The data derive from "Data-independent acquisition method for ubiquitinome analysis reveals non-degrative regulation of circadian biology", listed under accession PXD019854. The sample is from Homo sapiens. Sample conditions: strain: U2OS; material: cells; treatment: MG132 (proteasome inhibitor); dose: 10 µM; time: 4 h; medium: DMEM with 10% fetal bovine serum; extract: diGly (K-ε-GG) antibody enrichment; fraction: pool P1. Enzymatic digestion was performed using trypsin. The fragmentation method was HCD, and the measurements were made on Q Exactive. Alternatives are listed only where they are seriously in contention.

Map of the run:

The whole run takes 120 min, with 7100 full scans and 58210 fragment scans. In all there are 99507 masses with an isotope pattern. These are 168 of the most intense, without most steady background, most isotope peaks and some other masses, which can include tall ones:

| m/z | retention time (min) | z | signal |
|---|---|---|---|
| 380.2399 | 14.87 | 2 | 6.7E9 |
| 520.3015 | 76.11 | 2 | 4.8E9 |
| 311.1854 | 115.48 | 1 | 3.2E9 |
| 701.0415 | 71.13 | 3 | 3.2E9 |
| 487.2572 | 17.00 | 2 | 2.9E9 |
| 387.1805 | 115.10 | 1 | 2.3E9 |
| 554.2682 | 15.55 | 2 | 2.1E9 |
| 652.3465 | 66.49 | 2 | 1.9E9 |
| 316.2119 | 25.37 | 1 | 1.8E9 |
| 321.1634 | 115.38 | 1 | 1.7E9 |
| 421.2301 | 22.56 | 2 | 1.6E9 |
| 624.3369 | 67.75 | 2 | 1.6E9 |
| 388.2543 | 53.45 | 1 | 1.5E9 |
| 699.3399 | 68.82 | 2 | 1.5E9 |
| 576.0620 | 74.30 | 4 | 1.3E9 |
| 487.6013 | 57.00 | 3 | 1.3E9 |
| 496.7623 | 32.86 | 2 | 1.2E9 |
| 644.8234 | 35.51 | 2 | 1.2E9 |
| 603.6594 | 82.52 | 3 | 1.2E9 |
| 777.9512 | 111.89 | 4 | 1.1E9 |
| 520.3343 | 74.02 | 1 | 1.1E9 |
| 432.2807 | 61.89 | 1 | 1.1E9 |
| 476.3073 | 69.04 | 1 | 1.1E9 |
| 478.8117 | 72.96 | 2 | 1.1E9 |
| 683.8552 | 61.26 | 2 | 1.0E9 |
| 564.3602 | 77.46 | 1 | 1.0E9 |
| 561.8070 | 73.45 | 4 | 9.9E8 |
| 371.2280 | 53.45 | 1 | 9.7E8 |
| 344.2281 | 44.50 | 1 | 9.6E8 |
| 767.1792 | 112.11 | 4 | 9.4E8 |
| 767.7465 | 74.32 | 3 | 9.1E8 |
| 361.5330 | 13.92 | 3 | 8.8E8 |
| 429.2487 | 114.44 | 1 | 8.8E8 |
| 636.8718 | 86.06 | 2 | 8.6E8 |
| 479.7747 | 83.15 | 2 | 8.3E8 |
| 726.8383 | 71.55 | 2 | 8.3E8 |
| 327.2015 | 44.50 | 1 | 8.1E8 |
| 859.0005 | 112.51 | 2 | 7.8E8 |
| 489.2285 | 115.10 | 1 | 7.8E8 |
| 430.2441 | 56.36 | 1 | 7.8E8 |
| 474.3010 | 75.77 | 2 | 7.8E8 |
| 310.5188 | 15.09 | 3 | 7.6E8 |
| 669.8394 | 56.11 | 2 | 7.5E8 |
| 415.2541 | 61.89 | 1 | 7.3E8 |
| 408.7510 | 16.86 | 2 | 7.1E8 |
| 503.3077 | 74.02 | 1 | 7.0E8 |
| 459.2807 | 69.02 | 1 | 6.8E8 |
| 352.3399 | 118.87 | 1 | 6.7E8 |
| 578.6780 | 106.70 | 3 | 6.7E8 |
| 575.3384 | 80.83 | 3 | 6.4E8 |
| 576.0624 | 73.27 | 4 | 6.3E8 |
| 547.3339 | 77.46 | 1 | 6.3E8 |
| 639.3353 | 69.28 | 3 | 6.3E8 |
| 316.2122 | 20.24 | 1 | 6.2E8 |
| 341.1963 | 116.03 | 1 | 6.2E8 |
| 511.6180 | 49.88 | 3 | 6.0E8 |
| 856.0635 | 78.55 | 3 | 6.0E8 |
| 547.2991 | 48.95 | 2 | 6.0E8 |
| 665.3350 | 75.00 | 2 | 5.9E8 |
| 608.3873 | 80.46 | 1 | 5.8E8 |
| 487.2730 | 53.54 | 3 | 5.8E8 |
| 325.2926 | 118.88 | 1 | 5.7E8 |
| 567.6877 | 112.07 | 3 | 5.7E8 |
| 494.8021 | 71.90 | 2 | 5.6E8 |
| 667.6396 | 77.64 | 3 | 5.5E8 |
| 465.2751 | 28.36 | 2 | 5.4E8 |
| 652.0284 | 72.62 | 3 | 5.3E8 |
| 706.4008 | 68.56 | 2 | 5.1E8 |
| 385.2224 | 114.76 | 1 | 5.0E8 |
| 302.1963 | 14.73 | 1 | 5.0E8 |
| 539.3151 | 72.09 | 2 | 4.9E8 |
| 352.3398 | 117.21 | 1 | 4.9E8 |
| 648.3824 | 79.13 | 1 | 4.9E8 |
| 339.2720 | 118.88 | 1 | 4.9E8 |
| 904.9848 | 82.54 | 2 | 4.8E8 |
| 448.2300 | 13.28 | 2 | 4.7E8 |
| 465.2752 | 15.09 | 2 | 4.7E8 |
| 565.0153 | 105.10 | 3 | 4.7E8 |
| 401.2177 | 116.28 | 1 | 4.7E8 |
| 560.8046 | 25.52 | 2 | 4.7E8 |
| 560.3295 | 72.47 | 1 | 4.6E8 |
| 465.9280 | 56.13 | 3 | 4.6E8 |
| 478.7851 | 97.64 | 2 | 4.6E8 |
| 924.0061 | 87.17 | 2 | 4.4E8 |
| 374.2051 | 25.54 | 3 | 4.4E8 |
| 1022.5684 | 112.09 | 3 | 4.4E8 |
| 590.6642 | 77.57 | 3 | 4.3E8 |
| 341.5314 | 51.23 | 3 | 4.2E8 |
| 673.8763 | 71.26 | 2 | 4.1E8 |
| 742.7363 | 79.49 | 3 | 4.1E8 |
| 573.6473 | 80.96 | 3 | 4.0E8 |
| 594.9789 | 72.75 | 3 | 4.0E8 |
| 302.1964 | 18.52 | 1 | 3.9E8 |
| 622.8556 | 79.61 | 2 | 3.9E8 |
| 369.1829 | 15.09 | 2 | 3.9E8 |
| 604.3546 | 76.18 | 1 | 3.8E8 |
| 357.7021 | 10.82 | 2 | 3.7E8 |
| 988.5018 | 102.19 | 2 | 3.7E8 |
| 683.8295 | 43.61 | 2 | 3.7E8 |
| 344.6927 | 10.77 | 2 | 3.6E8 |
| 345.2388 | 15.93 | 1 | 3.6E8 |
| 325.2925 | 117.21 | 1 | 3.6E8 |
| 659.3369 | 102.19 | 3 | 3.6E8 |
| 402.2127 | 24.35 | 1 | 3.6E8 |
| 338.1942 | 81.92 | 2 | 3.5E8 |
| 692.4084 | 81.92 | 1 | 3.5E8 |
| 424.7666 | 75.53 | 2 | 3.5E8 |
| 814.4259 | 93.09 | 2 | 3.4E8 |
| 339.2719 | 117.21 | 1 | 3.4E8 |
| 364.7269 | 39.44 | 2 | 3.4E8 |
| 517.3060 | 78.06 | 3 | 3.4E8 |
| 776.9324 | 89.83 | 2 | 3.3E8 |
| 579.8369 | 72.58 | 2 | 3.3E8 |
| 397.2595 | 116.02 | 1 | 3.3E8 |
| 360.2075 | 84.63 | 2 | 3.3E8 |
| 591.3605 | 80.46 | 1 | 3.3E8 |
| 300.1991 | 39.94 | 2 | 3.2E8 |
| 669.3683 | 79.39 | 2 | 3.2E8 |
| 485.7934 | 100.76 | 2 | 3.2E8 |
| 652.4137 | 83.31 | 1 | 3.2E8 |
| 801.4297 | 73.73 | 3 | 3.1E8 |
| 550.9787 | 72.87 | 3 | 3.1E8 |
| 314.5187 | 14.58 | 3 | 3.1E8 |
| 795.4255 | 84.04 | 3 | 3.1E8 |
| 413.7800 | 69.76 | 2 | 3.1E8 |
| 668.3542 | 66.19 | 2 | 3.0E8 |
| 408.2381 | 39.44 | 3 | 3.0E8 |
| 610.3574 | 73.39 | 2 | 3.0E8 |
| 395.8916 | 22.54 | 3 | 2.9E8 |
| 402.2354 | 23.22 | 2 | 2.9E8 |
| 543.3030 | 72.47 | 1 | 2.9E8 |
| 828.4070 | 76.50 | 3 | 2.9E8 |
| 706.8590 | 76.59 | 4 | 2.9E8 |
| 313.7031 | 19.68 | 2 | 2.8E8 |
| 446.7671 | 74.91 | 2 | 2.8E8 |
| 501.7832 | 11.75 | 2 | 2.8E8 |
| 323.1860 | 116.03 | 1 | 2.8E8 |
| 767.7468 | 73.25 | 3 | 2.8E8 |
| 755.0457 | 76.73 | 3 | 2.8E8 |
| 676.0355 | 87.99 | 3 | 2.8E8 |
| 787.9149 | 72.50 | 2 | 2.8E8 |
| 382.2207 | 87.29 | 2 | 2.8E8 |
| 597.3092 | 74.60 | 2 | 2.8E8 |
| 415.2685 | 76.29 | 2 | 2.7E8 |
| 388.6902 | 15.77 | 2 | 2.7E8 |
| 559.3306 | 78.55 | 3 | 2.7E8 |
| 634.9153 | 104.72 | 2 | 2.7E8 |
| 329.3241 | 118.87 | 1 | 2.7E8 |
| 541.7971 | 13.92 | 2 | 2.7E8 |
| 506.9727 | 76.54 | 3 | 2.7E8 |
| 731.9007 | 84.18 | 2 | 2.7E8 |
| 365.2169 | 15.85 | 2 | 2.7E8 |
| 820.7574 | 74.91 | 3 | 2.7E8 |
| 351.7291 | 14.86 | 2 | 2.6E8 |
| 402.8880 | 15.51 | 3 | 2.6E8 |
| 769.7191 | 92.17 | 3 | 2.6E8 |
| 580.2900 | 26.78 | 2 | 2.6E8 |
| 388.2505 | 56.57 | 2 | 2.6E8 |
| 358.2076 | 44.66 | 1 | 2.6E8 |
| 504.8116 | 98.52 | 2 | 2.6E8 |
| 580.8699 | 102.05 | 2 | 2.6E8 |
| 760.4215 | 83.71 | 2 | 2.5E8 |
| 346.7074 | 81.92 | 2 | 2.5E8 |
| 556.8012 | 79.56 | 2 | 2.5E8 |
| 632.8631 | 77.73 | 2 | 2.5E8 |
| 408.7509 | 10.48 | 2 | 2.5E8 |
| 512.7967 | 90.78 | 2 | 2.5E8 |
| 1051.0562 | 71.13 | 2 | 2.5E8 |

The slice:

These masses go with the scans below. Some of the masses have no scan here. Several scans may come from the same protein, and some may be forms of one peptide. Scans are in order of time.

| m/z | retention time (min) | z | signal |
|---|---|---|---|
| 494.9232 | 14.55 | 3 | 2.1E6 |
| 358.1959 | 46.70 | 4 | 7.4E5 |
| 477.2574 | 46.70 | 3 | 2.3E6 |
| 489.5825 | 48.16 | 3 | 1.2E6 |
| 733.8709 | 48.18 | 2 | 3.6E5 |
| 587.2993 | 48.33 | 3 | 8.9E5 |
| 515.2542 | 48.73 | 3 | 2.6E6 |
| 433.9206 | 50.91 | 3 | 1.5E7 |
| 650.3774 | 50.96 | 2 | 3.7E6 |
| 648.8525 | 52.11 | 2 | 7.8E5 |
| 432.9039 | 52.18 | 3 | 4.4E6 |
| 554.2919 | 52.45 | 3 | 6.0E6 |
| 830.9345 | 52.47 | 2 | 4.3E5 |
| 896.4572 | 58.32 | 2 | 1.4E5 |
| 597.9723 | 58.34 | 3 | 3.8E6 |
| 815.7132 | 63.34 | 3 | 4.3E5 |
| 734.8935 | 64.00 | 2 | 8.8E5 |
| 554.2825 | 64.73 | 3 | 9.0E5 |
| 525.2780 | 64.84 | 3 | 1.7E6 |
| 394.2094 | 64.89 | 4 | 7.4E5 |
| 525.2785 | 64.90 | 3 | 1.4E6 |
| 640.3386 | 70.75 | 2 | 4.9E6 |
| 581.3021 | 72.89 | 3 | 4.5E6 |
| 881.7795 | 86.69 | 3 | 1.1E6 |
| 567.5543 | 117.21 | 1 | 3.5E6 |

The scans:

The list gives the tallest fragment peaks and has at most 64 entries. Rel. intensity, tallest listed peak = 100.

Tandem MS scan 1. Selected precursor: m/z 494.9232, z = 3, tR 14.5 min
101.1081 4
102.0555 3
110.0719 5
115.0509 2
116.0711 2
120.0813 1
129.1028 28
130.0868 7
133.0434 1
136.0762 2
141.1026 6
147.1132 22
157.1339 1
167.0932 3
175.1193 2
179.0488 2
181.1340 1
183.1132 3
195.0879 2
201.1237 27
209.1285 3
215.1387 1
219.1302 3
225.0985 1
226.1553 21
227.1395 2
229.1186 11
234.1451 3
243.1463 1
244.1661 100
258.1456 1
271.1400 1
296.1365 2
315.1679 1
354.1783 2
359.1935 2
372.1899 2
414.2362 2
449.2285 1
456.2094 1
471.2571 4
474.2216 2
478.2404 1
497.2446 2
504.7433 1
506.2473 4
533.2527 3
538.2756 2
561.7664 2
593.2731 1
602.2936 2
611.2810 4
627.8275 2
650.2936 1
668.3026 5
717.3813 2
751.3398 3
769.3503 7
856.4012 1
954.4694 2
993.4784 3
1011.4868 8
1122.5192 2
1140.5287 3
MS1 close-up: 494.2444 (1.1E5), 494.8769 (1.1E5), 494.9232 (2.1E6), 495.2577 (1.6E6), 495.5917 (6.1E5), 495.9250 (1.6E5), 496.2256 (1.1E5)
Peaks accounted for: 147.1132 y1; 244.1661 y2; 359.1935 y3; 717.3813 y7; 627.8275 y11(2+); 229.1186 b2; 471.2571 b3; 315.1679 b5(2+); 1011.4868 b9; 506.2473 b9(2+); 129.1028 y1-H2O; 130.0868 y1-NH3; 226.1553 y2-H2O; 227.1395 y2-NH3; 993.4784 b9-H2O; 497.2446 b9-H2O(2+); 201.1237 a2; 167.0932 int(GH-CO); 195.0879 int(GH); 215.1387 int(TL); 225.0985 int(HS); 296.1365 int(TGH); 354.1783 int(EK(gg)-H2O); 372.1899 int(EK(gg)); 538.2756 int(K(gg)TGH); 101.1081 imm K; 102.0555 imm E; 110.0719 imm H
What it could be:
1) VEK(gg)TGHSGTLDPK [0.99]
Protein: H/ACA ribonucleoprotein complex subunit DKC1 (DKC1, O60832)

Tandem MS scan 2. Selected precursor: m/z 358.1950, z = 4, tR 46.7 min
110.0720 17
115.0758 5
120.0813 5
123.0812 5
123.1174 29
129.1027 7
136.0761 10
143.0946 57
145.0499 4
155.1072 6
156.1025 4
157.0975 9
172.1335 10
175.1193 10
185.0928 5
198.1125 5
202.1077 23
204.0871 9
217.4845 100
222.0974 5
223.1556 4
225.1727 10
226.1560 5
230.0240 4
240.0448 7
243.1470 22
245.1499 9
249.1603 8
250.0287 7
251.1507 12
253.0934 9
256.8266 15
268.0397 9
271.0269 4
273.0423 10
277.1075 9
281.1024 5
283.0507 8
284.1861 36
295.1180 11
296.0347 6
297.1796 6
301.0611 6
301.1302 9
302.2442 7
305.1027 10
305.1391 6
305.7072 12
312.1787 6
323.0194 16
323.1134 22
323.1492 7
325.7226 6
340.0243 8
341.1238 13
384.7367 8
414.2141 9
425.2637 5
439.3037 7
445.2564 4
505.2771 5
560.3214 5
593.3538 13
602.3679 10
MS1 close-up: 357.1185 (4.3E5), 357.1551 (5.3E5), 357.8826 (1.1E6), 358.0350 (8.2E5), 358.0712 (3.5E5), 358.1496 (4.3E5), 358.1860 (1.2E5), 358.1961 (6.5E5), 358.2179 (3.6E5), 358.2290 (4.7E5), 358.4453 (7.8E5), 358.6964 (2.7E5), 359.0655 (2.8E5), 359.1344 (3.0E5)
Peaks accounted for: 175.1193 y1; 312.1787 y2; 425.2637 y3; 593.3538 y5; 297.1796 y5(2+); 185.0928 b2; 414.2141 y7-H2O(2+); 157.0975 a2; 110.0720 imm H
What it could be:
1) SPSSLLHDPALHR [0.90]
Protein: DNA polymerase epsilon catalytic subunit A (POLE, Q07864)

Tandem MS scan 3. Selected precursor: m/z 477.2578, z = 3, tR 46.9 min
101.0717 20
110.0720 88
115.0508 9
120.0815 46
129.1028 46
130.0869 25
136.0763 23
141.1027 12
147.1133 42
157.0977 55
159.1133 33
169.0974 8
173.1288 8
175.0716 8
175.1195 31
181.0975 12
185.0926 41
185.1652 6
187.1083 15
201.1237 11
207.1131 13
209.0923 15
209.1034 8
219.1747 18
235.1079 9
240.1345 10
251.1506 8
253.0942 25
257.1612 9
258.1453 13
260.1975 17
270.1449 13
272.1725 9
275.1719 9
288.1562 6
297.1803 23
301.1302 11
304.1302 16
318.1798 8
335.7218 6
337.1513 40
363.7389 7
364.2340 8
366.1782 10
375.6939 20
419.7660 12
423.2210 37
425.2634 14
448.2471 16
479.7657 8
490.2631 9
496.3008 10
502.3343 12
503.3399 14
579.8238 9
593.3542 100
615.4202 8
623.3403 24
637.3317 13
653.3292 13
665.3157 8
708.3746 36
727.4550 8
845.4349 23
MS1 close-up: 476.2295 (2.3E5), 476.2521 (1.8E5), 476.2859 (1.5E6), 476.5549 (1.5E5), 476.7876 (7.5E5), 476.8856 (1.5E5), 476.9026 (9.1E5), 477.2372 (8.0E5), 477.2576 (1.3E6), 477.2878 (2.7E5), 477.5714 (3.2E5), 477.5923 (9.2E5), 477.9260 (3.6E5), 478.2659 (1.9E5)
Same neutral mass as scan 2, in a different charge state and at about the same time. Shared peaks include that scan's b2, y1, y3, y5 and y5(2+).
Peaks accounted for: 175.1195 y1; 425.2634 y3; 496.3008 y4; 593.3542 y5; 297.1803 y5(2+); 708.3746 y6; 845.4349 y7; 423.2210 y7(2+); 479.7657 y8(2+); 579.8238 y10(2+); 623.3403 y11(2+); 448.2471 y12(3+); 185.0926 b2; 157.0977 a2; 141.1027 int(PA-CO); 169.0974 int(PA); 173.1288 int(SL-CO); 175.0716 int(SS); 201.1237 int(SL); 251.1506 int(LH); 253.0942 int(HD); 270.1449 int(SSL-H2O); 288.1562 int(SSL); 364.2340 int(LLH); 366.1782 int(LHD); 110.0720 imm H
What it could be:
1) SPSSLLHDPALHR [0.99]
Protein: DNA polymerase epsilon catalytic subunit A (POLE, Q07864)

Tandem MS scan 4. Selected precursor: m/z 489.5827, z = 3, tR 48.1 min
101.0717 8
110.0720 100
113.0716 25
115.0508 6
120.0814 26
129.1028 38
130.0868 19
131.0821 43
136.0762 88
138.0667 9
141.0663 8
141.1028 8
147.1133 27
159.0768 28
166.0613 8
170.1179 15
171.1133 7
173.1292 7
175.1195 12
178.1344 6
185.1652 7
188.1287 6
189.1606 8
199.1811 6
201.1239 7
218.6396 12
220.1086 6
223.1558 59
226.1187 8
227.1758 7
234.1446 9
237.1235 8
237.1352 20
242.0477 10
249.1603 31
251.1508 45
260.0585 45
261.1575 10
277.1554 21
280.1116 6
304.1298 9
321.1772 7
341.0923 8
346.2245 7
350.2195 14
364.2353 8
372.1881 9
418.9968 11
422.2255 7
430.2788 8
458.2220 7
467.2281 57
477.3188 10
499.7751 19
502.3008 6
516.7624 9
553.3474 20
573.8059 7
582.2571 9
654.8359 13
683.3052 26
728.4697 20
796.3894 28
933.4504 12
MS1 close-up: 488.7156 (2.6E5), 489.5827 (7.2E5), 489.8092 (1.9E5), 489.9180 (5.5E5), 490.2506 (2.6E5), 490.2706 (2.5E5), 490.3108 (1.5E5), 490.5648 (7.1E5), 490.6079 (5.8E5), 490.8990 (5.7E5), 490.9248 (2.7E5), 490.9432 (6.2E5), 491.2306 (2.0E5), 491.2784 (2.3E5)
Peaks accounted for: 147.1133 y1; 234.1446 y2; 321.1772 y3; 422.2255 y4; 582.2571 y5; 683.3052 y6; 796.3894 y7; 933.4504 y8; 467.2281 y8(2+); 516.7624 y9(2+); 654.8359 y11(2+); 159.0768 b2; 129.1028 y1-H2O; 130.0868 y1-NH3; 458.2220 y8-H2O(2+); 141.0663 b2-H2O; 304.1298 b3-H2O; 131.0821 a2; 223.1558 int(HL-CO); 237.1352 int(VH); 249.1603 int(YL-CO); 251.1508 int(HL); 277.1554 int(YL); 350.2195 int(LVH); 110.0720 imm H; 136.0762 imm Y
What it could be:
1) GTYLVHLTC(cam)TSSK [0.99]
Protein: Rab proteins geranylgeranyltransferase component A 1 (CHM, P24386)

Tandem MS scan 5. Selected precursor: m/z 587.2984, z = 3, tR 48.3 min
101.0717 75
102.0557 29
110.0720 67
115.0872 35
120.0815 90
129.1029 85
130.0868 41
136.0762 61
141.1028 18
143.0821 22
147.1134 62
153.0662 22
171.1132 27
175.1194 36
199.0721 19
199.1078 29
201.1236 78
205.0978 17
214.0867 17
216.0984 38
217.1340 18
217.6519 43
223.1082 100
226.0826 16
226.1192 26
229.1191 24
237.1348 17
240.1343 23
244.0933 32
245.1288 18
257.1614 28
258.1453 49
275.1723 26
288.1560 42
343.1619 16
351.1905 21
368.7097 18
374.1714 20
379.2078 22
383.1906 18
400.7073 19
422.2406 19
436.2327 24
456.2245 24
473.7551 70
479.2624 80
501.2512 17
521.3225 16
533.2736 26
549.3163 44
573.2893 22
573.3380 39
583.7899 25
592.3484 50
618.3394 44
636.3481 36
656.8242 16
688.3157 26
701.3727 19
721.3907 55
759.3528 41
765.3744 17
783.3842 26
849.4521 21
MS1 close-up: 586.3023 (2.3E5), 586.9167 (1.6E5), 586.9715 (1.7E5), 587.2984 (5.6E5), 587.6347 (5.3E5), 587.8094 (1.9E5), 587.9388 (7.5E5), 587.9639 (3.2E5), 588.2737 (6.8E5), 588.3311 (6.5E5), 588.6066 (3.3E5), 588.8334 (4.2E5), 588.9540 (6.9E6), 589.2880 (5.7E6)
Peaks accounted for: 147.1134 y1; 275.1723 y2; 422.2406 y3; 479.2624 y4; 240.1343 y4(2+); 592.3484 y5; 721.3907 y6; 849.4521 y7; 143.0821 b2; 379.2078 b4; 436.2327 b5; 549.3163 b6; 636.3481 b7; 783.3842 b8; 456.2245 b9(2+); 129.1029 y1-H2O; 130.0868 y1-NH3; 257.1614 y2-H2O; 258.1453 y2-NH3; 618.3394 b7-H2O; 765.3744 b8-H2O; 383.1906 b8-H2O(2+); 115.0872 a2; 521.3225 a6; 171.1132 int(AV); 201.1236 int(LS); 205.0978 int(GF); 237.1348 int(VH); 101.0717 imm Q; 102.0557 imm E; 110.0720 imm H; 120.0815 imm F
What it could be:
1) AAVHGLSM(ox)QQEIGFQK [0.99]
Protein: DNA polymerase epsilon catalytic subunit A (POLE, Q07864)

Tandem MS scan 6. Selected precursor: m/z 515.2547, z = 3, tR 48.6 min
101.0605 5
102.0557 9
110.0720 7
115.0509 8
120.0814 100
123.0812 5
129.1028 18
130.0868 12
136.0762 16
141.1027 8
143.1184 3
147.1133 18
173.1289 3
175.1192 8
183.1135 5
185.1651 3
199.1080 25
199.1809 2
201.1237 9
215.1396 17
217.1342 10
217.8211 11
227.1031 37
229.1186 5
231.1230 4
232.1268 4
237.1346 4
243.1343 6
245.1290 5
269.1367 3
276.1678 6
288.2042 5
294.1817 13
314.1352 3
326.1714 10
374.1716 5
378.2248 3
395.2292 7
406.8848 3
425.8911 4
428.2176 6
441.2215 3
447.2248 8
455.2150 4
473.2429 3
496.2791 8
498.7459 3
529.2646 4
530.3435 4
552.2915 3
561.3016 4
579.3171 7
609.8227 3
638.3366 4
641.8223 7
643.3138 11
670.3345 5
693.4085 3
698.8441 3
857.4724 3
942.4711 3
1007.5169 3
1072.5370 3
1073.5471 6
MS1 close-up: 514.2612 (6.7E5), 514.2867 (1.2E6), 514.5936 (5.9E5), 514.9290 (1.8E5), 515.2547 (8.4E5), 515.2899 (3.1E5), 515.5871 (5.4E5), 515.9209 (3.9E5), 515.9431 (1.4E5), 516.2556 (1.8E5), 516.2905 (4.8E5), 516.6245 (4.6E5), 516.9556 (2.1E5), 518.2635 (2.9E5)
Peaks accounted for: 147.1133 y1; 294.1817 y2; 395.2292 y3; 496.2791 y4; 643.3138 y5; 942.4711 y7; 698.8441 y11(2+); 245.1290 b2; 374.1716 b3; 473.2429 b4; 129.1028 y1-H2O; 130.0868 y1-NH3; 579.3171 y5-CH4SO; 1007.5169 y8-CH4SO; 217.1342 a2; 326.1714 int(PEV); 455.2150 int(PEVE); 102.0557 imm E; 120.0814 imm F
What it could be:
1) FPEVEGK(gg)M(ox)TTFK [0.99]
Protein: Zinc finger protein 221 (ZNF221, Q9UK13)

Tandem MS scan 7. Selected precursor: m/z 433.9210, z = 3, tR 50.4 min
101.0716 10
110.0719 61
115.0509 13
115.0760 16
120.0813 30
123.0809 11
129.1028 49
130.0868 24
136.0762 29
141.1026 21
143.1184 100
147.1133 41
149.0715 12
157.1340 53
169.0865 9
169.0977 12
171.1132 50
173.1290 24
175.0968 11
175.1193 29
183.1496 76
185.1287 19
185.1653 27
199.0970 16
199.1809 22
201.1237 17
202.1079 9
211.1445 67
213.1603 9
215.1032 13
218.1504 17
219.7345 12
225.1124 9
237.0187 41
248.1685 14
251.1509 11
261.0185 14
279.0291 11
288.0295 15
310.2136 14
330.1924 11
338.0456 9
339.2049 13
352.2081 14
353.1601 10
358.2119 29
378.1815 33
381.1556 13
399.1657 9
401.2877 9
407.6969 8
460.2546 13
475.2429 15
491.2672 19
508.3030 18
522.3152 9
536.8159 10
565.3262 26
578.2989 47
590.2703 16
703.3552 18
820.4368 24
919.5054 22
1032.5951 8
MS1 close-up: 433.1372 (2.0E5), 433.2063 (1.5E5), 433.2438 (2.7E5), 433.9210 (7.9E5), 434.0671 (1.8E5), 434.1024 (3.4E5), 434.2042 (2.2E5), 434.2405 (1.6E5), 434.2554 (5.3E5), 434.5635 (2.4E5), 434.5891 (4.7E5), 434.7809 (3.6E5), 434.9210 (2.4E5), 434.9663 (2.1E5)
Peaks accounted for: 147.1133 y1; 218.1504 y2; 378.1815 y3; 491.2672 y4; 578.2989 y5; 820.4368 y6; 919.5054 y7; 460.2546 y7(2+); 1032.5951 y8; 565.3262 y9(2+); 171.1132 b2; 129.1028 y1-H2O; 130.0868 y1-NH3; 201.1237 y2-NH3; 143.1184 a2; 310.2136 int(PLV)
What it could be:
1) VAPLVK(gg)SLC(cam)AK [0.99]
Protein: Fatty acid desaturase 3 (FADS3, Q9Y5Q0)

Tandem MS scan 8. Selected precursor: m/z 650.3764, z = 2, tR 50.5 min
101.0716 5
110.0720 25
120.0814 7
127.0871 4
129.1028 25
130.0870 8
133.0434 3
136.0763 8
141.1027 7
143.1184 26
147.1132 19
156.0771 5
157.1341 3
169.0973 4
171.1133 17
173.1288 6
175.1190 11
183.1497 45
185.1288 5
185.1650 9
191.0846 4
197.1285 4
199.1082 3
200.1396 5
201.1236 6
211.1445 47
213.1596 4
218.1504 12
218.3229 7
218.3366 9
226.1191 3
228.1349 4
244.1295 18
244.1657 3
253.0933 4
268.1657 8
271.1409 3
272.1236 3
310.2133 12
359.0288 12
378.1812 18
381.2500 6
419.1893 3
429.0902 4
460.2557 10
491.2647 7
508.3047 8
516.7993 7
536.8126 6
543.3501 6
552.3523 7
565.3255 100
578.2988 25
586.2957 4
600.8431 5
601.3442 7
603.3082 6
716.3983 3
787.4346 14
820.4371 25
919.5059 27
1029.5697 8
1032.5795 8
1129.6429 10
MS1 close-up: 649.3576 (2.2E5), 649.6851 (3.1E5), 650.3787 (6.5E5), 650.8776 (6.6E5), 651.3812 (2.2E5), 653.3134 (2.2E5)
Same neutral mass as scan 7, in a different charge state and at about the same time. The peaks in common include scan 7's y2, y3, y4, y5, y6, y7, y7(2+) and y9(2+).
Peaks accounted for: 147.1132 y1; 218.1504 y2; 378.1812 y3; 491.2647 y4; 578.2988 y5; 820.4371 y6; 919.5059 y7; 460.2557 y7(2+); 516.7993 y8(2+); 1129.6429 y9; 565.3255 y9(2+); 600.8431 y10(2+); 171.1133 b2; 268.1657 b3; 381.2500 b4; 129.1028 y1-H2O; 130.0870 y1-NH3; 200.1396 y2-H2O; 201.1236 y2-NH3; 143.1184 a2; 141.1027 int(AP-CO); 169.0973 int(AP); 183.1497 int(PL-CO); 185.1650 int(LV-CO); 211.1445 int(PL); 213.1596 int(LV); 310.2133 int(PLV); 552.3523 int(PLVK(gg)); 133.0434 imm C(cam); 601.3442 y10(2+) iso1
What it could be:
1) VAPLVK(gg)SLC(cam)AK [0.99]
Protein: Fatty acid desaturase 3 (FADS3, Q9Y5Q0)

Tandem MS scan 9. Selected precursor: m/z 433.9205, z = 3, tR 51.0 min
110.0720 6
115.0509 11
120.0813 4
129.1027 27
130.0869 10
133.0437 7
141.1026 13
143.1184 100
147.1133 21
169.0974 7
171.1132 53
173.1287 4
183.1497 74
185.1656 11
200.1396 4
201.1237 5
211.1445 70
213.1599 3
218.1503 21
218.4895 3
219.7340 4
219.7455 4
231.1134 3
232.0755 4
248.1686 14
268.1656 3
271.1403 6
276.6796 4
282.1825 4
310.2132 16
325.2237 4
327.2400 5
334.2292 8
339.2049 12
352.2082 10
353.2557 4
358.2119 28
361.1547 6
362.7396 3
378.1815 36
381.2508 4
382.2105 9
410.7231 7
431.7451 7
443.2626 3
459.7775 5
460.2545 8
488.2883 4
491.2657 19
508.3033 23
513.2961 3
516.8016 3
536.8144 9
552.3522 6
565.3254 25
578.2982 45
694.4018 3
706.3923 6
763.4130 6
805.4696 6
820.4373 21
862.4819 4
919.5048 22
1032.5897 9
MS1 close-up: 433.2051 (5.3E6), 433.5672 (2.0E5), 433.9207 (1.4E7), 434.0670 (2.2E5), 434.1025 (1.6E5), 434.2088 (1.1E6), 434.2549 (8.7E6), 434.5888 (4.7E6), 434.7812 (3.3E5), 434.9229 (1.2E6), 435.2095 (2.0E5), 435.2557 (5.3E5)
Same neutral mass as scan 8, in a different charge state and at about the same time. Recurring here: scan 8's y3, y4, y5, y6, y7, y7(2+), y8(2+) and y9(2+).
Peaks accounted for: 147.1133 y1; 218.1503 y2; 378.1815 y3; 491.2657 y4; 578.2982 y5; 820.4373 y6; 410.7231 y6(2+); 919.5048 y7; 460.2545 y7(2+); 1032.5897 y8; 516.8016 y8(2+); 565.3254 y9(2+); 171.1132 b2; 268.1656 b3; 381.2508 b4; 129.1027 y1-H2O; 130.0869 y1-NH3; 200.1396 y2-H2O; 201.1237 y2-NH3; 361.1547 y3-NH3; 143.1184 a2; 353.2557 a4; 141.1026 int(AP-CO); 169.0974 int(AP); 183.1497 int(PL-CO); 185.1656 int(LV-CO); 211.1445 int(PL); 213.1599 int(LV); 232.0755 int(C(cam)A); 282.1825 int(APL); 310.2132 int(PLV); 443.2626 int(K(gg)SL); 552.3522 int(PLVK(gg)); 133.0437 imm C(cam)
What it could be:
1) VAPLVK(gg)SLC(cam)AK [0.99]
Protein: Fatty acid desaturase 3 (FADS3, Q9Y5Q0)

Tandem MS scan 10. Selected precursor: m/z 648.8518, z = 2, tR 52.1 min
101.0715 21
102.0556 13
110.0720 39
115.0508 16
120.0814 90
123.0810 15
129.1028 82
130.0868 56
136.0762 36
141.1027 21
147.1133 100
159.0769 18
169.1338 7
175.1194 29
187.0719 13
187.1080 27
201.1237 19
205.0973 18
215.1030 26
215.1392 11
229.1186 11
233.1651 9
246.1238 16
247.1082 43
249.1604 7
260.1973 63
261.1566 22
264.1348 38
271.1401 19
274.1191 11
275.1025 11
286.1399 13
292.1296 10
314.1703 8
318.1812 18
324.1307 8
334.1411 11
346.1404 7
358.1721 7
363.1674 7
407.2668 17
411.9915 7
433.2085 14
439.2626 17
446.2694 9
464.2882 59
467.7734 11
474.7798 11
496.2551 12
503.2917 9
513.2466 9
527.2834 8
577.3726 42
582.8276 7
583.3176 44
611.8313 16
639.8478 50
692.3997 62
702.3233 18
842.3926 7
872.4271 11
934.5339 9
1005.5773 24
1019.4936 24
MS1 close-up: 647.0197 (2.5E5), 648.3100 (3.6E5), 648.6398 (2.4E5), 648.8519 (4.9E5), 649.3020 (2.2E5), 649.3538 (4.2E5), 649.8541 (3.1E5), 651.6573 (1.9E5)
Peaks accounted for: 147.1133 y1; 260.1973 y2; 407.2668 y3; 464.2882 y4; 577.3726 y5; 692.3997 y6; 934.5339 y7; 467.7734 y7(2+); 1005.5773 y8; 503.2917 y8(2+); 292.1296 b2; 363.1674 b3; 129.1028 y1-H2O; 130.0868 y1-NH3; 274.1191 b2-H2O; 275.1025 b2-NH3; 346.1404 b3-NH3; 702.3233 b5-H2O; 872.4271 b7-H2O; 1019.4936 b8-H2O; 101.0715 a1; 264.1348 a2; 639.8478 parent-H2O(2+); 201.1237 int(DI-CO); 205.0973 int(GF); 229.1186 int(DI); 286.1399 int(DIG); 318.1812 int(IGF); 358.1721 int(K(gg)D); 433.2085 int(DIGF); 120.0814 imm F; 136.0762 imm Y
What it could be:
1) QYAK(gg)DIGFIK [0.99]
Protein: Small ribosomal subunit protein uS14 (RPS29, P62273)

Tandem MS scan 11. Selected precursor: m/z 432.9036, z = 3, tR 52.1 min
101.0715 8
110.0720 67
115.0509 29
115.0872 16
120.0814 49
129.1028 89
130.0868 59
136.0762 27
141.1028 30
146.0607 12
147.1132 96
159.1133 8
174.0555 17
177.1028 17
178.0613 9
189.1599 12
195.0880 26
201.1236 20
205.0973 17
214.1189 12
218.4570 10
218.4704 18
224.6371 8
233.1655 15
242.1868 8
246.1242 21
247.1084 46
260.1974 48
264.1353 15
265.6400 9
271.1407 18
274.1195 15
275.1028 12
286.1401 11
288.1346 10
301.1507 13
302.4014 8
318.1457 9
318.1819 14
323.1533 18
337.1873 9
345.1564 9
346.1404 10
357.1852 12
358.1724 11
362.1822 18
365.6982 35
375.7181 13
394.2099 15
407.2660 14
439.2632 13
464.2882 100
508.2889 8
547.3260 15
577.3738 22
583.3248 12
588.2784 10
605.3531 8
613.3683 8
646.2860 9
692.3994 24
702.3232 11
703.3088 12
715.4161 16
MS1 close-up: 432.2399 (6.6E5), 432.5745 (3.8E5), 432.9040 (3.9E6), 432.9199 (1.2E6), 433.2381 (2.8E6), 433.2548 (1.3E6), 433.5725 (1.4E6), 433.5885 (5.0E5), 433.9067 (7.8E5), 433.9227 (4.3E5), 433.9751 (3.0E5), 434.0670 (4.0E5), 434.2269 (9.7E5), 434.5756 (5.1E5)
The same neutral mass as scan 10, in a different charge state and at about the same time. Recurring here: scan 10's y1, y2, y3, y4, y5 and y6.
Peaks accounted for: 147.1132 y1; 260.1974 y2; 407.2660 y3; 464.2882 y4; 577.3738 y5; 692.3994 y6; 129.1028 y1-H2O; 130.0868 y1-NH3; 242.1868 y2-H2O; 274.1195 b2-H2O; 275.1028 b2-NH3; 345.1564 b3-H2O; 346.1404 b3-NH3; 588.2784 b4-NH3; 702.3232 b5-H2O; 703.3088 b5-NH3; 101.0715 a1; 264.1353 a2; 286.1401 int(DIG); 318.1819 int(IGF); 120.0814 imm F; 136.0762 imm Y
What it could be:
1) QYAK(gg)DIGFIK [0.99]
Protein: Small ribosomal subunit protein uS14 (RPS29, P62273)

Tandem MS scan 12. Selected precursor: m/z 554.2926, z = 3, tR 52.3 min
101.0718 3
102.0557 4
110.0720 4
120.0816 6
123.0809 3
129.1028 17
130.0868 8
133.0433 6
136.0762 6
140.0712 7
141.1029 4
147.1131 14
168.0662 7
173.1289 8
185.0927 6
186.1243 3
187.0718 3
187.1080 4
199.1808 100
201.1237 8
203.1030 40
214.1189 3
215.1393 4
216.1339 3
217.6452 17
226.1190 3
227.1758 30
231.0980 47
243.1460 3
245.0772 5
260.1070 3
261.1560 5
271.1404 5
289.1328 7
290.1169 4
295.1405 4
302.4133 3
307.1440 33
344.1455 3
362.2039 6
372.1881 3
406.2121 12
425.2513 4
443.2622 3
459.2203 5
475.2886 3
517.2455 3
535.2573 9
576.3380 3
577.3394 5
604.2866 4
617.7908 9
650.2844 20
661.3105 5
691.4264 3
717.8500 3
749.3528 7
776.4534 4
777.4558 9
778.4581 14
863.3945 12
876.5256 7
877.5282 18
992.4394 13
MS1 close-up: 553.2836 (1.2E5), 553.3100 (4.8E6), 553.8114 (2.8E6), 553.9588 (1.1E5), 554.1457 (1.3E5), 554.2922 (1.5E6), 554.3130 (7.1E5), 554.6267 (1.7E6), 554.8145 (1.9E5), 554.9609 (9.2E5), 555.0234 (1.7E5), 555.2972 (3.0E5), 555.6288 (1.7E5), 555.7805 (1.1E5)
Peaks accounted for: 147.1131 y1; 307.1440 y2; 406.2121 y3; 535.2573 y4; 650.2844 y5; 749.3528 y6; 863.3945 y7; 992.4394 y8; 617.7908 y9(2+); 661.3105 y10(2+); 717.8500 y11(2+); 227.1758 b2; 129.1028 y1-H2O; 130.0868 y1-NH3; 289.1328 y2-H2O; 290.1169 y2-NH3; 517.2455 y4-H2O; 199.1808 a2; 173.1289 int(LS-CO); 186.1243 int(NV-CO); 201.1237 int(LS); 214.1189 int(NV); 245.0772 int(DE); 260.1070 int(VC(cam)); 344.1455 int(VDE); 372.1881 int(K(gg)E); 425.2513 int(LSK(gg)-H2O); 443.2622 int(LSK(gg)); 459.2203 int(SK(gg)E); 102.0557 imm E; 133.0433 imm C(cam)
What it could be:
1) LILSK(gg)ENVDEVC(cam)K [0.99]
Protein: Transcription regulator protein BACH1 (BACH1, O14867)
Looks chimeric with: TEVSLTLTNK (2+), giving 231.0980 b2; 261.1560 y2; 362.2039 y3; 475.2886 y4; 576.3380 y5; 776.4534 y7

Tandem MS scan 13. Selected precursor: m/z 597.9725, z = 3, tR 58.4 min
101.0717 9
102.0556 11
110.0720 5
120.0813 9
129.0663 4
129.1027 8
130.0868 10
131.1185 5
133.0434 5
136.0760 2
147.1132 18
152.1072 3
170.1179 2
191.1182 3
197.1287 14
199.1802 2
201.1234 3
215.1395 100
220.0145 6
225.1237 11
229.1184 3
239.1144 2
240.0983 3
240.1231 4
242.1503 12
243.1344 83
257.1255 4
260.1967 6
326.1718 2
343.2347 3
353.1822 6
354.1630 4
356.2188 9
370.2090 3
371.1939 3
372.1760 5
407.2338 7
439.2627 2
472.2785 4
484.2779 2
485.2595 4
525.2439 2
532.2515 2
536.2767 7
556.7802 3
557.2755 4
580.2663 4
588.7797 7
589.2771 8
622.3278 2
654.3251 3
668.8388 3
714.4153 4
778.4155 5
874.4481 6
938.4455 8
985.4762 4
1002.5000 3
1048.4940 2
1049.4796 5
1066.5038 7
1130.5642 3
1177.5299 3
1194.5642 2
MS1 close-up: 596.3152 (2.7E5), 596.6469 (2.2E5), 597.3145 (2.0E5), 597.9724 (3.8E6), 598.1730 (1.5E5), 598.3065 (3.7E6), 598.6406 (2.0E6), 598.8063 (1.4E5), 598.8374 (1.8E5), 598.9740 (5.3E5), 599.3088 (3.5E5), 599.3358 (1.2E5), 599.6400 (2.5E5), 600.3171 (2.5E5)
Peaks accounted for: 147.1132 y1; 260.1967 y2; 407.2338 y3; 536.2767 y4; 778.4155 y5; 938.4455 y6; 1066.5038 y7; 1194.5642 y8; 654.3251 y9(2+); 243.1344 b2; 356.2188 b3; 485.2595 b4; 129.1027 y1-H2O; 130.0868 y1-NH3; 343.2347 y3-CH4SO; 472.2785 y4-CH4SO; 714.4153 y5-CH4SO; 874.4481 y6-CH4SO; 1002.5000 y7-CH4SO; 1048.4940 y7-H2O; 1049.4796 y7-NH3; 525.2439 y7-NH3(2+); 1130.5642 y8-CH4SO; 1177.5299 y8-NH3; 588.7797 y8-H2O(2+); 589.2771 y8-NH3(2+); 622.3278 y9-CH4SO(2+); 225.1237 b2-H2O; 215.1395 a2; 242.1503 int(IQ); 257.1255 int(QQ); 353.1822 int(EIQ-H2O); 370.2090 int(IQQ); 371.1939 int(EIQ); 372.1760 int(ELE); 484.2779 int(LEIQ); 101.0717 imm Q; 102.0556 imm E; 133.0434 imm C(cam)
What it could be:
1) LELEIQQC(cam)K(gg)EM(ox)IK [0.99]
Protein: Afadin- and alpha-actinin-binding protein (SSX2IP, Q9Y2D8)

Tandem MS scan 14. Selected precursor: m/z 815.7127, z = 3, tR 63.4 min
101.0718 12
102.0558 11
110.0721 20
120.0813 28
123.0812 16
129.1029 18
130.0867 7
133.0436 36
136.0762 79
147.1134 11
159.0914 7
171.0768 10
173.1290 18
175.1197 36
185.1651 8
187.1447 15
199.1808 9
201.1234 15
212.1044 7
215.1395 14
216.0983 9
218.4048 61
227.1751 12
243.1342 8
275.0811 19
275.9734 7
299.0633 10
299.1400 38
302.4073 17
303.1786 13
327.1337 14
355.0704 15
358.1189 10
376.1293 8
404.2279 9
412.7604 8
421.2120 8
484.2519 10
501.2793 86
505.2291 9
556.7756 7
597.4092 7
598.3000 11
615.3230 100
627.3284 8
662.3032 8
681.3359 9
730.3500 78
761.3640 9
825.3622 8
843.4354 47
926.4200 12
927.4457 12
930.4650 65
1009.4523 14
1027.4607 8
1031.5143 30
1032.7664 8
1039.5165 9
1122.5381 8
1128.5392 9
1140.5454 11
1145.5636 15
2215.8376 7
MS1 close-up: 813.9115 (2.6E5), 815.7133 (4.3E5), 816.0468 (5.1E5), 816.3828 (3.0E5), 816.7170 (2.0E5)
Peaks accounted for: 175.1197 y1; 303.1786 y2; 404.2279 y3; 501.2793 y4; 615.3230 y5; 730.3500 y6; 843.4354 y7; 930.4650 y8; 1031.5143 y9; 1145.5636 y10; 761.3640 y19(3+); 327.1337 b2; 825.3622 b6; 926.4200 b7; 1027.4607 b8; 1140.5454 b9; 484.2519 y4-NH3; 598.3000 y5-NH3; 1128.5392 y10-NH3; 927.4457 y16-NH3(2+); 1009.4523 b8-H2O; 505.2291 b8-H2O(2+); 1122.5381 b9-H2O; 299.1400 a2; 173.1290 int(SL-CO); 187.1447 int(LT-CO); 201.1234 int(SL); 212.1044 int(NP); 215.1395 int(LT); 216.0983 int(NT); 275.0811 int(C(cam)N); 358.1189 int(C(cam)NT-H2O); 376.1293 int(C(cam)NT); 101.0718 imm Q; 110.0721 imm H; 133.0436 imm C(cam); 136.0762 imm Y
What it could be:
1) YYTM(ox)HLTTLC(cam)NTSLDNPTQR [0.99]
Protein: ATP synthase mitochondrial F1 complex assembly factor 2 (ATPAF2, Q8N5M1)

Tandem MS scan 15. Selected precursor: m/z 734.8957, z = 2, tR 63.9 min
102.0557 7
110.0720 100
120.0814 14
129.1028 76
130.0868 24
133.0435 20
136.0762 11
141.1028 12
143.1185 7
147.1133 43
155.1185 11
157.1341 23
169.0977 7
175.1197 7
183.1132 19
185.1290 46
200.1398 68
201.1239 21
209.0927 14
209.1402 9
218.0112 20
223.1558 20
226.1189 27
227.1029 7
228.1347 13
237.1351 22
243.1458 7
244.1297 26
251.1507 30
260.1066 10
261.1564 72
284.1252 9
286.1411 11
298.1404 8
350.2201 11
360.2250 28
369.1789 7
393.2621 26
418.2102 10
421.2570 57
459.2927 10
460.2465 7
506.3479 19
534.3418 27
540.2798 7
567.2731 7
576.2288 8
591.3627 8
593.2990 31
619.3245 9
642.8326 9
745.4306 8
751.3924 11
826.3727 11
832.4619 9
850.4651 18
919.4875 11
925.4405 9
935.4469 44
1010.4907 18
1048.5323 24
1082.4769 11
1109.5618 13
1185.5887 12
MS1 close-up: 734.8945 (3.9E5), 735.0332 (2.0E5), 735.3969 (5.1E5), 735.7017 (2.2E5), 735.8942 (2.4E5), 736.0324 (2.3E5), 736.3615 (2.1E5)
Peaks accounted for: 147.1133 y1; 261.1564 y2; 360.2250 y3; 459.2927 y4; 619.3245 y5; 935.4469 y8; 1048.5323 y9; 1185.5887 y10; 593.2990 y10(2+); 642.8326 y11(2+); 185.1290 b2; 421.2570 b4; 534.3418 b5; 591.3627 b6; 751.3924 b7; 850.4651 b8; 1010.4907 b9; 1109.5618 b10; 129.1028 y1-H2O; 130.0868 y1-NH3; 243.1458 y2-H2O; 244.1297 y2-NH3; 157.1341 a2; 393.2621 a4; 506.3479 a5; 209.1402 int(VH-CO); 223.1558 int(HL-CO); 237.1351 int(VH); 251.1507 int(HL); 260.1066 int(C(cam)V); 350.2201 int(LVH); 110.0720 imm H; 133.0435 imm C(cam)
What it could be:
1) ALVHLGC(cam)VC(cam)VVNK [0.99]
Protein: DNA polymerase epsilon catalytic subunit A (POLE, Q07864)

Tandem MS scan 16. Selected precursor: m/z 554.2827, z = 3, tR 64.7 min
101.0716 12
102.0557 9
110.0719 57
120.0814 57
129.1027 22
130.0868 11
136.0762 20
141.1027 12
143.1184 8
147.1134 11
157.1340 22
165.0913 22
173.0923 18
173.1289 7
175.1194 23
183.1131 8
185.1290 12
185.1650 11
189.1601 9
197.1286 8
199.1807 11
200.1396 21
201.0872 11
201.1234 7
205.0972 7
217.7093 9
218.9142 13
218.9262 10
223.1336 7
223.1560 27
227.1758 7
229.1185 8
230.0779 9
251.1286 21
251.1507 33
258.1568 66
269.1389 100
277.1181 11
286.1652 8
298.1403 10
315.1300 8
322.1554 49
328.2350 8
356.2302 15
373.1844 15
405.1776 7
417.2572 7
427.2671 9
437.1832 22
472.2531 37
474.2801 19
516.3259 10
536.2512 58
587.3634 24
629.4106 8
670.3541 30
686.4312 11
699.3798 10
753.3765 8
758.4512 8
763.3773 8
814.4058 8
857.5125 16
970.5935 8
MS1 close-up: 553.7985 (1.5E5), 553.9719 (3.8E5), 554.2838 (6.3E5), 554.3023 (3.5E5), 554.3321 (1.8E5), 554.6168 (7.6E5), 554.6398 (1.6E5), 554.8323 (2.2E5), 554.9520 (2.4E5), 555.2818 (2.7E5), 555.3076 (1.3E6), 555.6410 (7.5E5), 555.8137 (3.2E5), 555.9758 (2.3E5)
Peaks accounted for: 175.1194 y1; 322.1554 y2; 437.1832 y3; 536.2512 y4; 763.3773 y6; 356.2302 b2; 427.2671 b3; 670.3541 b5; 258.1568 y2-CH4SO; 472.2531 y4-CH4SO; 699.3798 y6-CH4SO; 373.1844 y6-H2O(2+); 814.4058 y7-CH4SO; 328.2350 a2; 315.1300 int(ADQ); 101.0716 imm Q
What it could be:
1) K(gg)IADQLDNIVDM(ox)R [0.99]
Protein: DNA polymerase epsilon catalytic subunit A (POLE, Q07864)

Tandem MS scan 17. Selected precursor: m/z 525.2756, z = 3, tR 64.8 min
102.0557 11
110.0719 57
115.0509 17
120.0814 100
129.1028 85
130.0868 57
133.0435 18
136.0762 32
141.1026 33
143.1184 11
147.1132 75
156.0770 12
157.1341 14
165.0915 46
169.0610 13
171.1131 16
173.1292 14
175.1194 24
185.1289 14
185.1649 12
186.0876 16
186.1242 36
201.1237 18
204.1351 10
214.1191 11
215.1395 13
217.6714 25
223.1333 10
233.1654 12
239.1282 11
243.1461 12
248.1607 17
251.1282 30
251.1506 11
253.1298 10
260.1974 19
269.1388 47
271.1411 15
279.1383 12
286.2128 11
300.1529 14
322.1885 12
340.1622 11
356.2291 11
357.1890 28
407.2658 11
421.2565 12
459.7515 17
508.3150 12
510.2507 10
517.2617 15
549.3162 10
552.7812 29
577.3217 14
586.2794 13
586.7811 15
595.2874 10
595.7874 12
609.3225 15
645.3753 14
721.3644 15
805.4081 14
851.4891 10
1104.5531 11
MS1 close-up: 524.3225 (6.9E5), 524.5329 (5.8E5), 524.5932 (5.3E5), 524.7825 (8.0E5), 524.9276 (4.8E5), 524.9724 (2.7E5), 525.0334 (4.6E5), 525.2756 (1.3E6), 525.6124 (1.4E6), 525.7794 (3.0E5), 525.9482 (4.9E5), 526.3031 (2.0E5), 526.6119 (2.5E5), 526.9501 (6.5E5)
Peaks accounted for: 147.1132 y1; 260.1974 y2; 407.2658 y3; 204.1351 y3(2+); 508.3150 y4; 645.3753 y5; 805.4081 y6; 459.7515 y7(2+); 517.2617 y8(2+); 1104.5531 y9; 552.7812 y9(2+); 609.3225 y10(2+); 357.1890 b2; 129.1028 y1-H2O; 130.0868 y1-NH3; 340.1622 b2-NH3; 110.0719 imm H; 120.0814 imm F; 133.0435 imm C(cam)
What it could be:
1) NK(gg)IADLC(cam)HTFIK [0.99]
Protein: Translation initiation factor eIF2B subunit alpha (EIF2B1, Q14232)

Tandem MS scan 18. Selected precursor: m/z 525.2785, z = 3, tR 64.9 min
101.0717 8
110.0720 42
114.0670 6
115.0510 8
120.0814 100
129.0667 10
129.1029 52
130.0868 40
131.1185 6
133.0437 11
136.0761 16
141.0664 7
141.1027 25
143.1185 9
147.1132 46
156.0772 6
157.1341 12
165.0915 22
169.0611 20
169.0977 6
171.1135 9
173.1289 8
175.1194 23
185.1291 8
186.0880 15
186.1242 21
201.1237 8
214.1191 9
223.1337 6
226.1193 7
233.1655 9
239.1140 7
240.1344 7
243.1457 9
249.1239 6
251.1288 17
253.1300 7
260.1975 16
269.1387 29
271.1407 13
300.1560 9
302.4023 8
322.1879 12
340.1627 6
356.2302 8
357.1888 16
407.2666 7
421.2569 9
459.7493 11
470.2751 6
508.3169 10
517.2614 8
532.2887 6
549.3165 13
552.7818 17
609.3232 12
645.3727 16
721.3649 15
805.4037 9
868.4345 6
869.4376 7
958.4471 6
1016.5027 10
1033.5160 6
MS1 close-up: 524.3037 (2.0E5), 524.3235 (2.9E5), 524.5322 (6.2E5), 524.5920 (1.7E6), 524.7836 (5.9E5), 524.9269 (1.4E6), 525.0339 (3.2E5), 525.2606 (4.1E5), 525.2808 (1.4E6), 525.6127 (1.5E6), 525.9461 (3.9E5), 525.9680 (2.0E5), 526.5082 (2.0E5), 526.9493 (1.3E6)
The same precursor as scan 17 and at about the same time. Shared peaks include that scan's y3, y4, y5, y6, y7(2+), y8(2+), y9(2+) and y10(2+).
Peaks accounted for: 147.1132 y1; 260.1975 y2; 407.2666 y3; 508.3169 y4; 645.3727 y5; 805.4037 y6; 459.7493 y7(2+); 1033.5160 y8; 517.2614 y8(2+); 552.7818 y9(2+); 609.3232 y10(2+); 357.1888 b2; 470.2751 b3; 129.1029 y1-H2O; 130.0868 y1-NH3; 340.1627 b2-NH3; 157.1341 int(IA-CO); 185.1291 int(IA); 239.1140 int(HT); 249.1239 int(TF); 300.1560 int(IAD); 356.2302 int(K(gg)I); 110.0720 imm H; 120.0814 imm F; 133.0437 imm C(cam)
What it could be:
1) NK(gg)IADLC(cam)HTFIK [0.99]
Protein: Translation initiation factor eIF2B subunit alpha (EIF2B1, Q14232)

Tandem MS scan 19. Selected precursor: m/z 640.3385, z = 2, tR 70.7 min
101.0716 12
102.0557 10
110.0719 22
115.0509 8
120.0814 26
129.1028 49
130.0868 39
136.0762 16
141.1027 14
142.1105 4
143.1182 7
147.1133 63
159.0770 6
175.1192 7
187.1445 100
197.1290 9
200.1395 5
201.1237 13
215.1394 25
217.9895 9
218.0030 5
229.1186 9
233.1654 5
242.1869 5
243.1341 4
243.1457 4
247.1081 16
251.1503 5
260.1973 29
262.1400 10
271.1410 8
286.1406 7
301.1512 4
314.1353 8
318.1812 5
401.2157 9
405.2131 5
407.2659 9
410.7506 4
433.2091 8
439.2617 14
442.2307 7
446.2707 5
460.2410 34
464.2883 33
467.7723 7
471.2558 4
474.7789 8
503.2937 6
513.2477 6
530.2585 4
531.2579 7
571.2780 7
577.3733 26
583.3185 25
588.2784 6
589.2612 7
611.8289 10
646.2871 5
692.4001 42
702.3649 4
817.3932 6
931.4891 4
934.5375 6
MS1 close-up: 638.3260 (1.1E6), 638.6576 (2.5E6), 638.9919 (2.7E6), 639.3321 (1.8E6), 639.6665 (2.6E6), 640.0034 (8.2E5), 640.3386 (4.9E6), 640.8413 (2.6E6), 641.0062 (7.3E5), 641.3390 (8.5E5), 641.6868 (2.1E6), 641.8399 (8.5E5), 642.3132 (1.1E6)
Relative to scan 11, this peptide measures about 17.03 Da lighter. Recurring here: that scan's y1, y2, y3, y4, y5 and y6.
Peaks accounted for: 147.1133 y1; 260.1973 y2; 407.2659 y3; 464.2883 y4; 577.3733 y5; 692.4001 y6; 934.5375 y7; 467.7723 y7(2+); 503.2937 y8(2+); 588.2784 b4; 129.1028 y1-H2O; 130.0868 y1-NH3; 242.1869 y2-H2O; 247.1081 a2; 286.1406 int(DIG); 318.1812 int(IGF); 433.2091 int(DIGF); 471.2558 int(K(gg)DI); 101.0716 imm Q; 120.0814 imm F; 136.0762 imm Y
What it could be:
1) (pyro)-QYAK(gg)DIGFIK [0.99]
Protein: Small ribosomal subunit protein uS14 (RPS29, P62273)

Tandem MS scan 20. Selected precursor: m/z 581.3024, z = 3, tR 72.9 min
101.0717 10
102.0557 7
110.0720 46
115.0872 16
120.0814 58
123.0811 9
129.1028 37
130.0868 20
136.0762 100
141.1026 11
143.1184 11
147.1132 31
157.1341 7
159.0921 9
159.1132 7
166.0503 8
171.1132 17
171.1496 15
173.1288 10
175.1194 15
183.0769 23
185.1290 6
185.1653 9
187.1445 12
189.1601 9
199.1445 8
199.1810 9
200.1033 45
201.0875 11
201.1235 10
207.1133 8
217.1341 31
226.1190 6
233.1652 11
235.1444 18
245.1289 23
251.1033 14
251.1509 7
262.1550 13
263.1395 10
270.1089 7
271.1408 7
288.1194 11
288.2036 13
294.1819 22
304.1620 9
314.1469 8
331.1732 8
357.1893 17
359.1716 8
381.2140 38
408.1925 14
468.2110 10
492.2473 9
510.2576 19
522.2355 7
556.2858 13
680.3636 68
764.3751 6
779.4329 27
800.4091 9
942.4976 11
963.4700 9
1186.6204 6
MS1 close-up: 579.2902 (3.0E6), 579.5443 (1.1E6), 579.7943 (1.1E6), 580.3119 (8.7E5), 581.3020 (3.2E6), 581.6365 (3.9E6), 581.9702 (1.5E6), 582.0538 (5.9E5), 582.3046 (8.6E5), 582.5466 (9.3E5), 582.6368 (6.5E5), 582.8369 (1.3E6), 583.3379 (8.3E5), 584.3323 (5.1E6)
Peaks accounted for: 147.1132 y1; 294.1819 y2; 381.2140 y3; 510.2576 y4; 680.3636 y6; 779.4329 y7; 942.4976 y8; 1186.6204 y10; 200.1033 b2; 314.1469 b3; 556.2858 b4; 800.4091 b6; 963.4700 b7; 129.1028 y1-H2O; 130.0868 y1-NH3; 492.2473 y4-H2O; 183.0769 b2-NH3; 143.1184 int(VA-CO); 171.1132 int(VA); 171.1496 int(VV-CO); 199.1445 int(VV); 201.0875 int(AE); 217.1341 int(PF-CO); 235.1444 int(YV-CO); 245.1289 int(PF); 263.1395 int(YV); 270.1089 int(AES-H2O); 288.1194 int(AES); 357.1893 int(NK(gg)); 408.1925 int(PFY); 101.0717 imm Q; 102.0557 imm E; 120.0814 imm F; 136.0762 imm Y
What it could be:
1) AQNK(gg)PFYVVAESFK [0.99]
Protein: Translation initiation factor eIF2B subunit alpha (EIF2B1, Q14232)

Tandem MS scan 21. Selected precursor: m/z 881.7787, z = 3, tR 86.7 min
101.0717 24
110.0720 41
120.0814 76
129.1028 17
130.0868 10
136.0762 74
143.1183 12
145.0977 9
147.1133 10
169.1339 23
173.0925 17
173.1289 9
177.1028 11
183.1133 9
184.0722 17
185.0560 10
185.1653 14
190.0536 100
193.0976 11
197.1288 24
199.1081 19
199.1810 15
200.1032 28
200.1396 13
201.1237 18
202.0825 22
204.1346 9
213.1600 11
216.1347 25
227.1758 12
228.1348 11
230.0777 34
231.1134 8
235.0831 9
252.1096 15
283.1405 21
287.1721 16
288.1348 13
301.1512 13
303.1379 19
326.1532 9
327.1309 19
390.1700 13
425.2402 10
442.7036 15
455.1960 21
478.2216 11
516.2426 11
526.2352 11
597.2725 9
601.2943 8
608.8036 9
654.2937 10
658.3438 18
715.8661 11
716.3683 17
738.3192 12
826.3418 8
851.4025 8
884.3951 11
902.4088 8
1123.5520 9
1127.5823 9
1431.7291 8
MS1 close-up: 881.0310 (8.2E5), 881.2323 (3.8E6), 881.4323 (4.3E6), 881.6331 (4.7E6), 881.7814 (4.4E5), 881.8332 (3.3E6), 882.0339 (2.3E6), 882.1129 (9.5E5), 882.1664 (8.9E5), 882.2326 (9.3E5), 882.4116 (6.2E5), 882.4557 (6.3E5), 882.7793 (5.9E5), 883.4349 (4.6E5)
Peaks accounted for: 147.1133 y1; 204.1346 y2; 658.3438 y6; 1127.5823 y19(2+); 190.0536 b1; 303.1379 b2; 390.1700 b3; 129.1028 y1-H2O; 130.0868 y1-NH3; 110.0720 imm H; 120.0814 imm F
What it could be:
1) (ac)-M(ox)ISPSLELLHSGLC(cam)K(gg)FPEVEGK [0.90]
Protein: Zinc finger protein 221 (ZNF221, Q9UK13)

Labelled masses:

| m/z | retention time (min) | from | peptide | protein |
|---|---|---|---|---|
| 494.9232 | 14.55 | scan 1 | VEK(gg)TGHSGTLDPK | DKC1 |
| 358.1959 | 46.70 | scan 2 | SPSSLLHDPALHR | POLE |
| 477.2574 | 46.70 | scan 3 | SPSSLLHDPALHR | POLE |
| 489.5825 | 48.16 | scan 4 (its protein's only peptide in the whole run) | GTYLVHLTC(cam)TSSK | CHM (rests on one peptide) |
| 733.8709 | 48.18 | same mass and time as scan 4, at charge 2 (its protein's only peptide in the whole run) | GTYLVHLTC(cam)TSSK | CHM (rests on one peptide) |
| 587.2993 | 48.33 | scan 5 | AAVHGLSM(ox)QQEIGFQK | POLE |
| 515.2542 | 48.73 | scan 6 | FPEVEGK(gg)M(ox)TTFK | ZNF221 |
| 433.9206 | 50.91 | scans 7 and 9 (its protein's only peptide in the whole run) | VAPLVK(gg)SLC(cam)AK | FADS3 (rests on one peptide) |
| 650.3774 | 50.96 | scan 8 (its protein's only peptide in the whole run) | VAPLVK(gg)SLC(cam)AK | FADS3 (rests on one peptide) |
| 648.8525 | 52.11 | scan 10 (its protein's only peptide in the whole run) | QYAK(gg)DIGFIK | RPS29 (rests on one peptide) |
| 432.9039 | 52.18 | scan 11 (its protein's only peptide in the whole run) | QYAK(gg)DIGFIK | RPS29 (rests on one peptide) |
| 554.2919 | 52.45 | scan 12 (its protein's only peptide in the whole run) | LILSK(gg)ENVDEVC(cam)K | BACH1 (rests on one peptide) |
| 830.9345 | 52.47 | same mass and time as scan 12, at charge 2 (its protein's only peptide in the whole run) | LILSK(gg)ENVDEVC(cam)K | BACH1 (rests on one peptide) |
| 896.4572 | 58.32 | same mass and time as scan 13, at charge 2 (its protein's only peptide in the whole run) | LELEIQQC(cam)K(gg)EM(ox)IK | SSX2IP (rests on one peptide) |
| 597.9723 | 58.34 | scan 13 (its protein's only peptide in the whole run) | LELEIQQC(cam)K(gg)EM(ox)IK | SSX2IP (rests on one peptide) |
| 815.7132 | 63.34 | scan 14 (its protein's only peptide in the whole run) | YYTM(ox)HLTTLC(cam)NTSLDNPTQR | ATPAF2 (rests on one peptide) |
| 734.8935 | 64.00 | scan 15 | ALVHLGC(cam)VC(cam)VVNK | POLE |
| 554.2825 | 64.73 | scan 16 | K(gg)IADQLDNIVDM(ox)R | POLE |
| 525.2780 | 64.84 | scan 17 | NK(gg)IADLC(cam)HTFIK | EIF2B1 |
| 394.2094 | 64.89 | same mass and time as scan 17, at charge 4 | NK(gg)IADLC(cam)HTFIK | EIF2B1 |
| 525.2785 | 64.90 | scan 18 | NK(gg)IADLC(cam)HTFIK | EIF2B1 |
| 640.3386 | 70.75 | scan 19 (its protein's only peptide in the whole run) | (pyro)-QYAK(gg)DIGFIK | RPS29 (rests on one peptide) |
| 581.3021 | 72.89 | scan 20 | AQNK(gg)PFYVVAESFK | EIF2B1 |
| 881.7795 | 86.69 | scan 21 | (ac)-M(ox)ISPSLELLHSGLC(cam)K(gg)FPEVEGK | ZNF221 |
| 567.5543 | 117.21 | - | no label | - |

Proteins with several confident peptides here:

- Scans 2, 3, 5, 15 and 16: 4 peptides of DNA polymerase epsilon catalytic subunit A (POLE, Q07864). These scans cover residues 210-222, 376-391, 1437-1449 and 1827-1839 of its 2286 residues.
- Scans 6 and 21: 2 peptides of Zinc finger protein 221 (ZNF221, Q9UK13). These scans cover residues 1-27 of its 617 residues.
- Scans 17, 18 and 20: 2 peptides of Translation initiation factor eIF2B subunit alpha (EIF2B1, Q14232). These scans cover residues 109-120 and 221-234 of its 305 residues.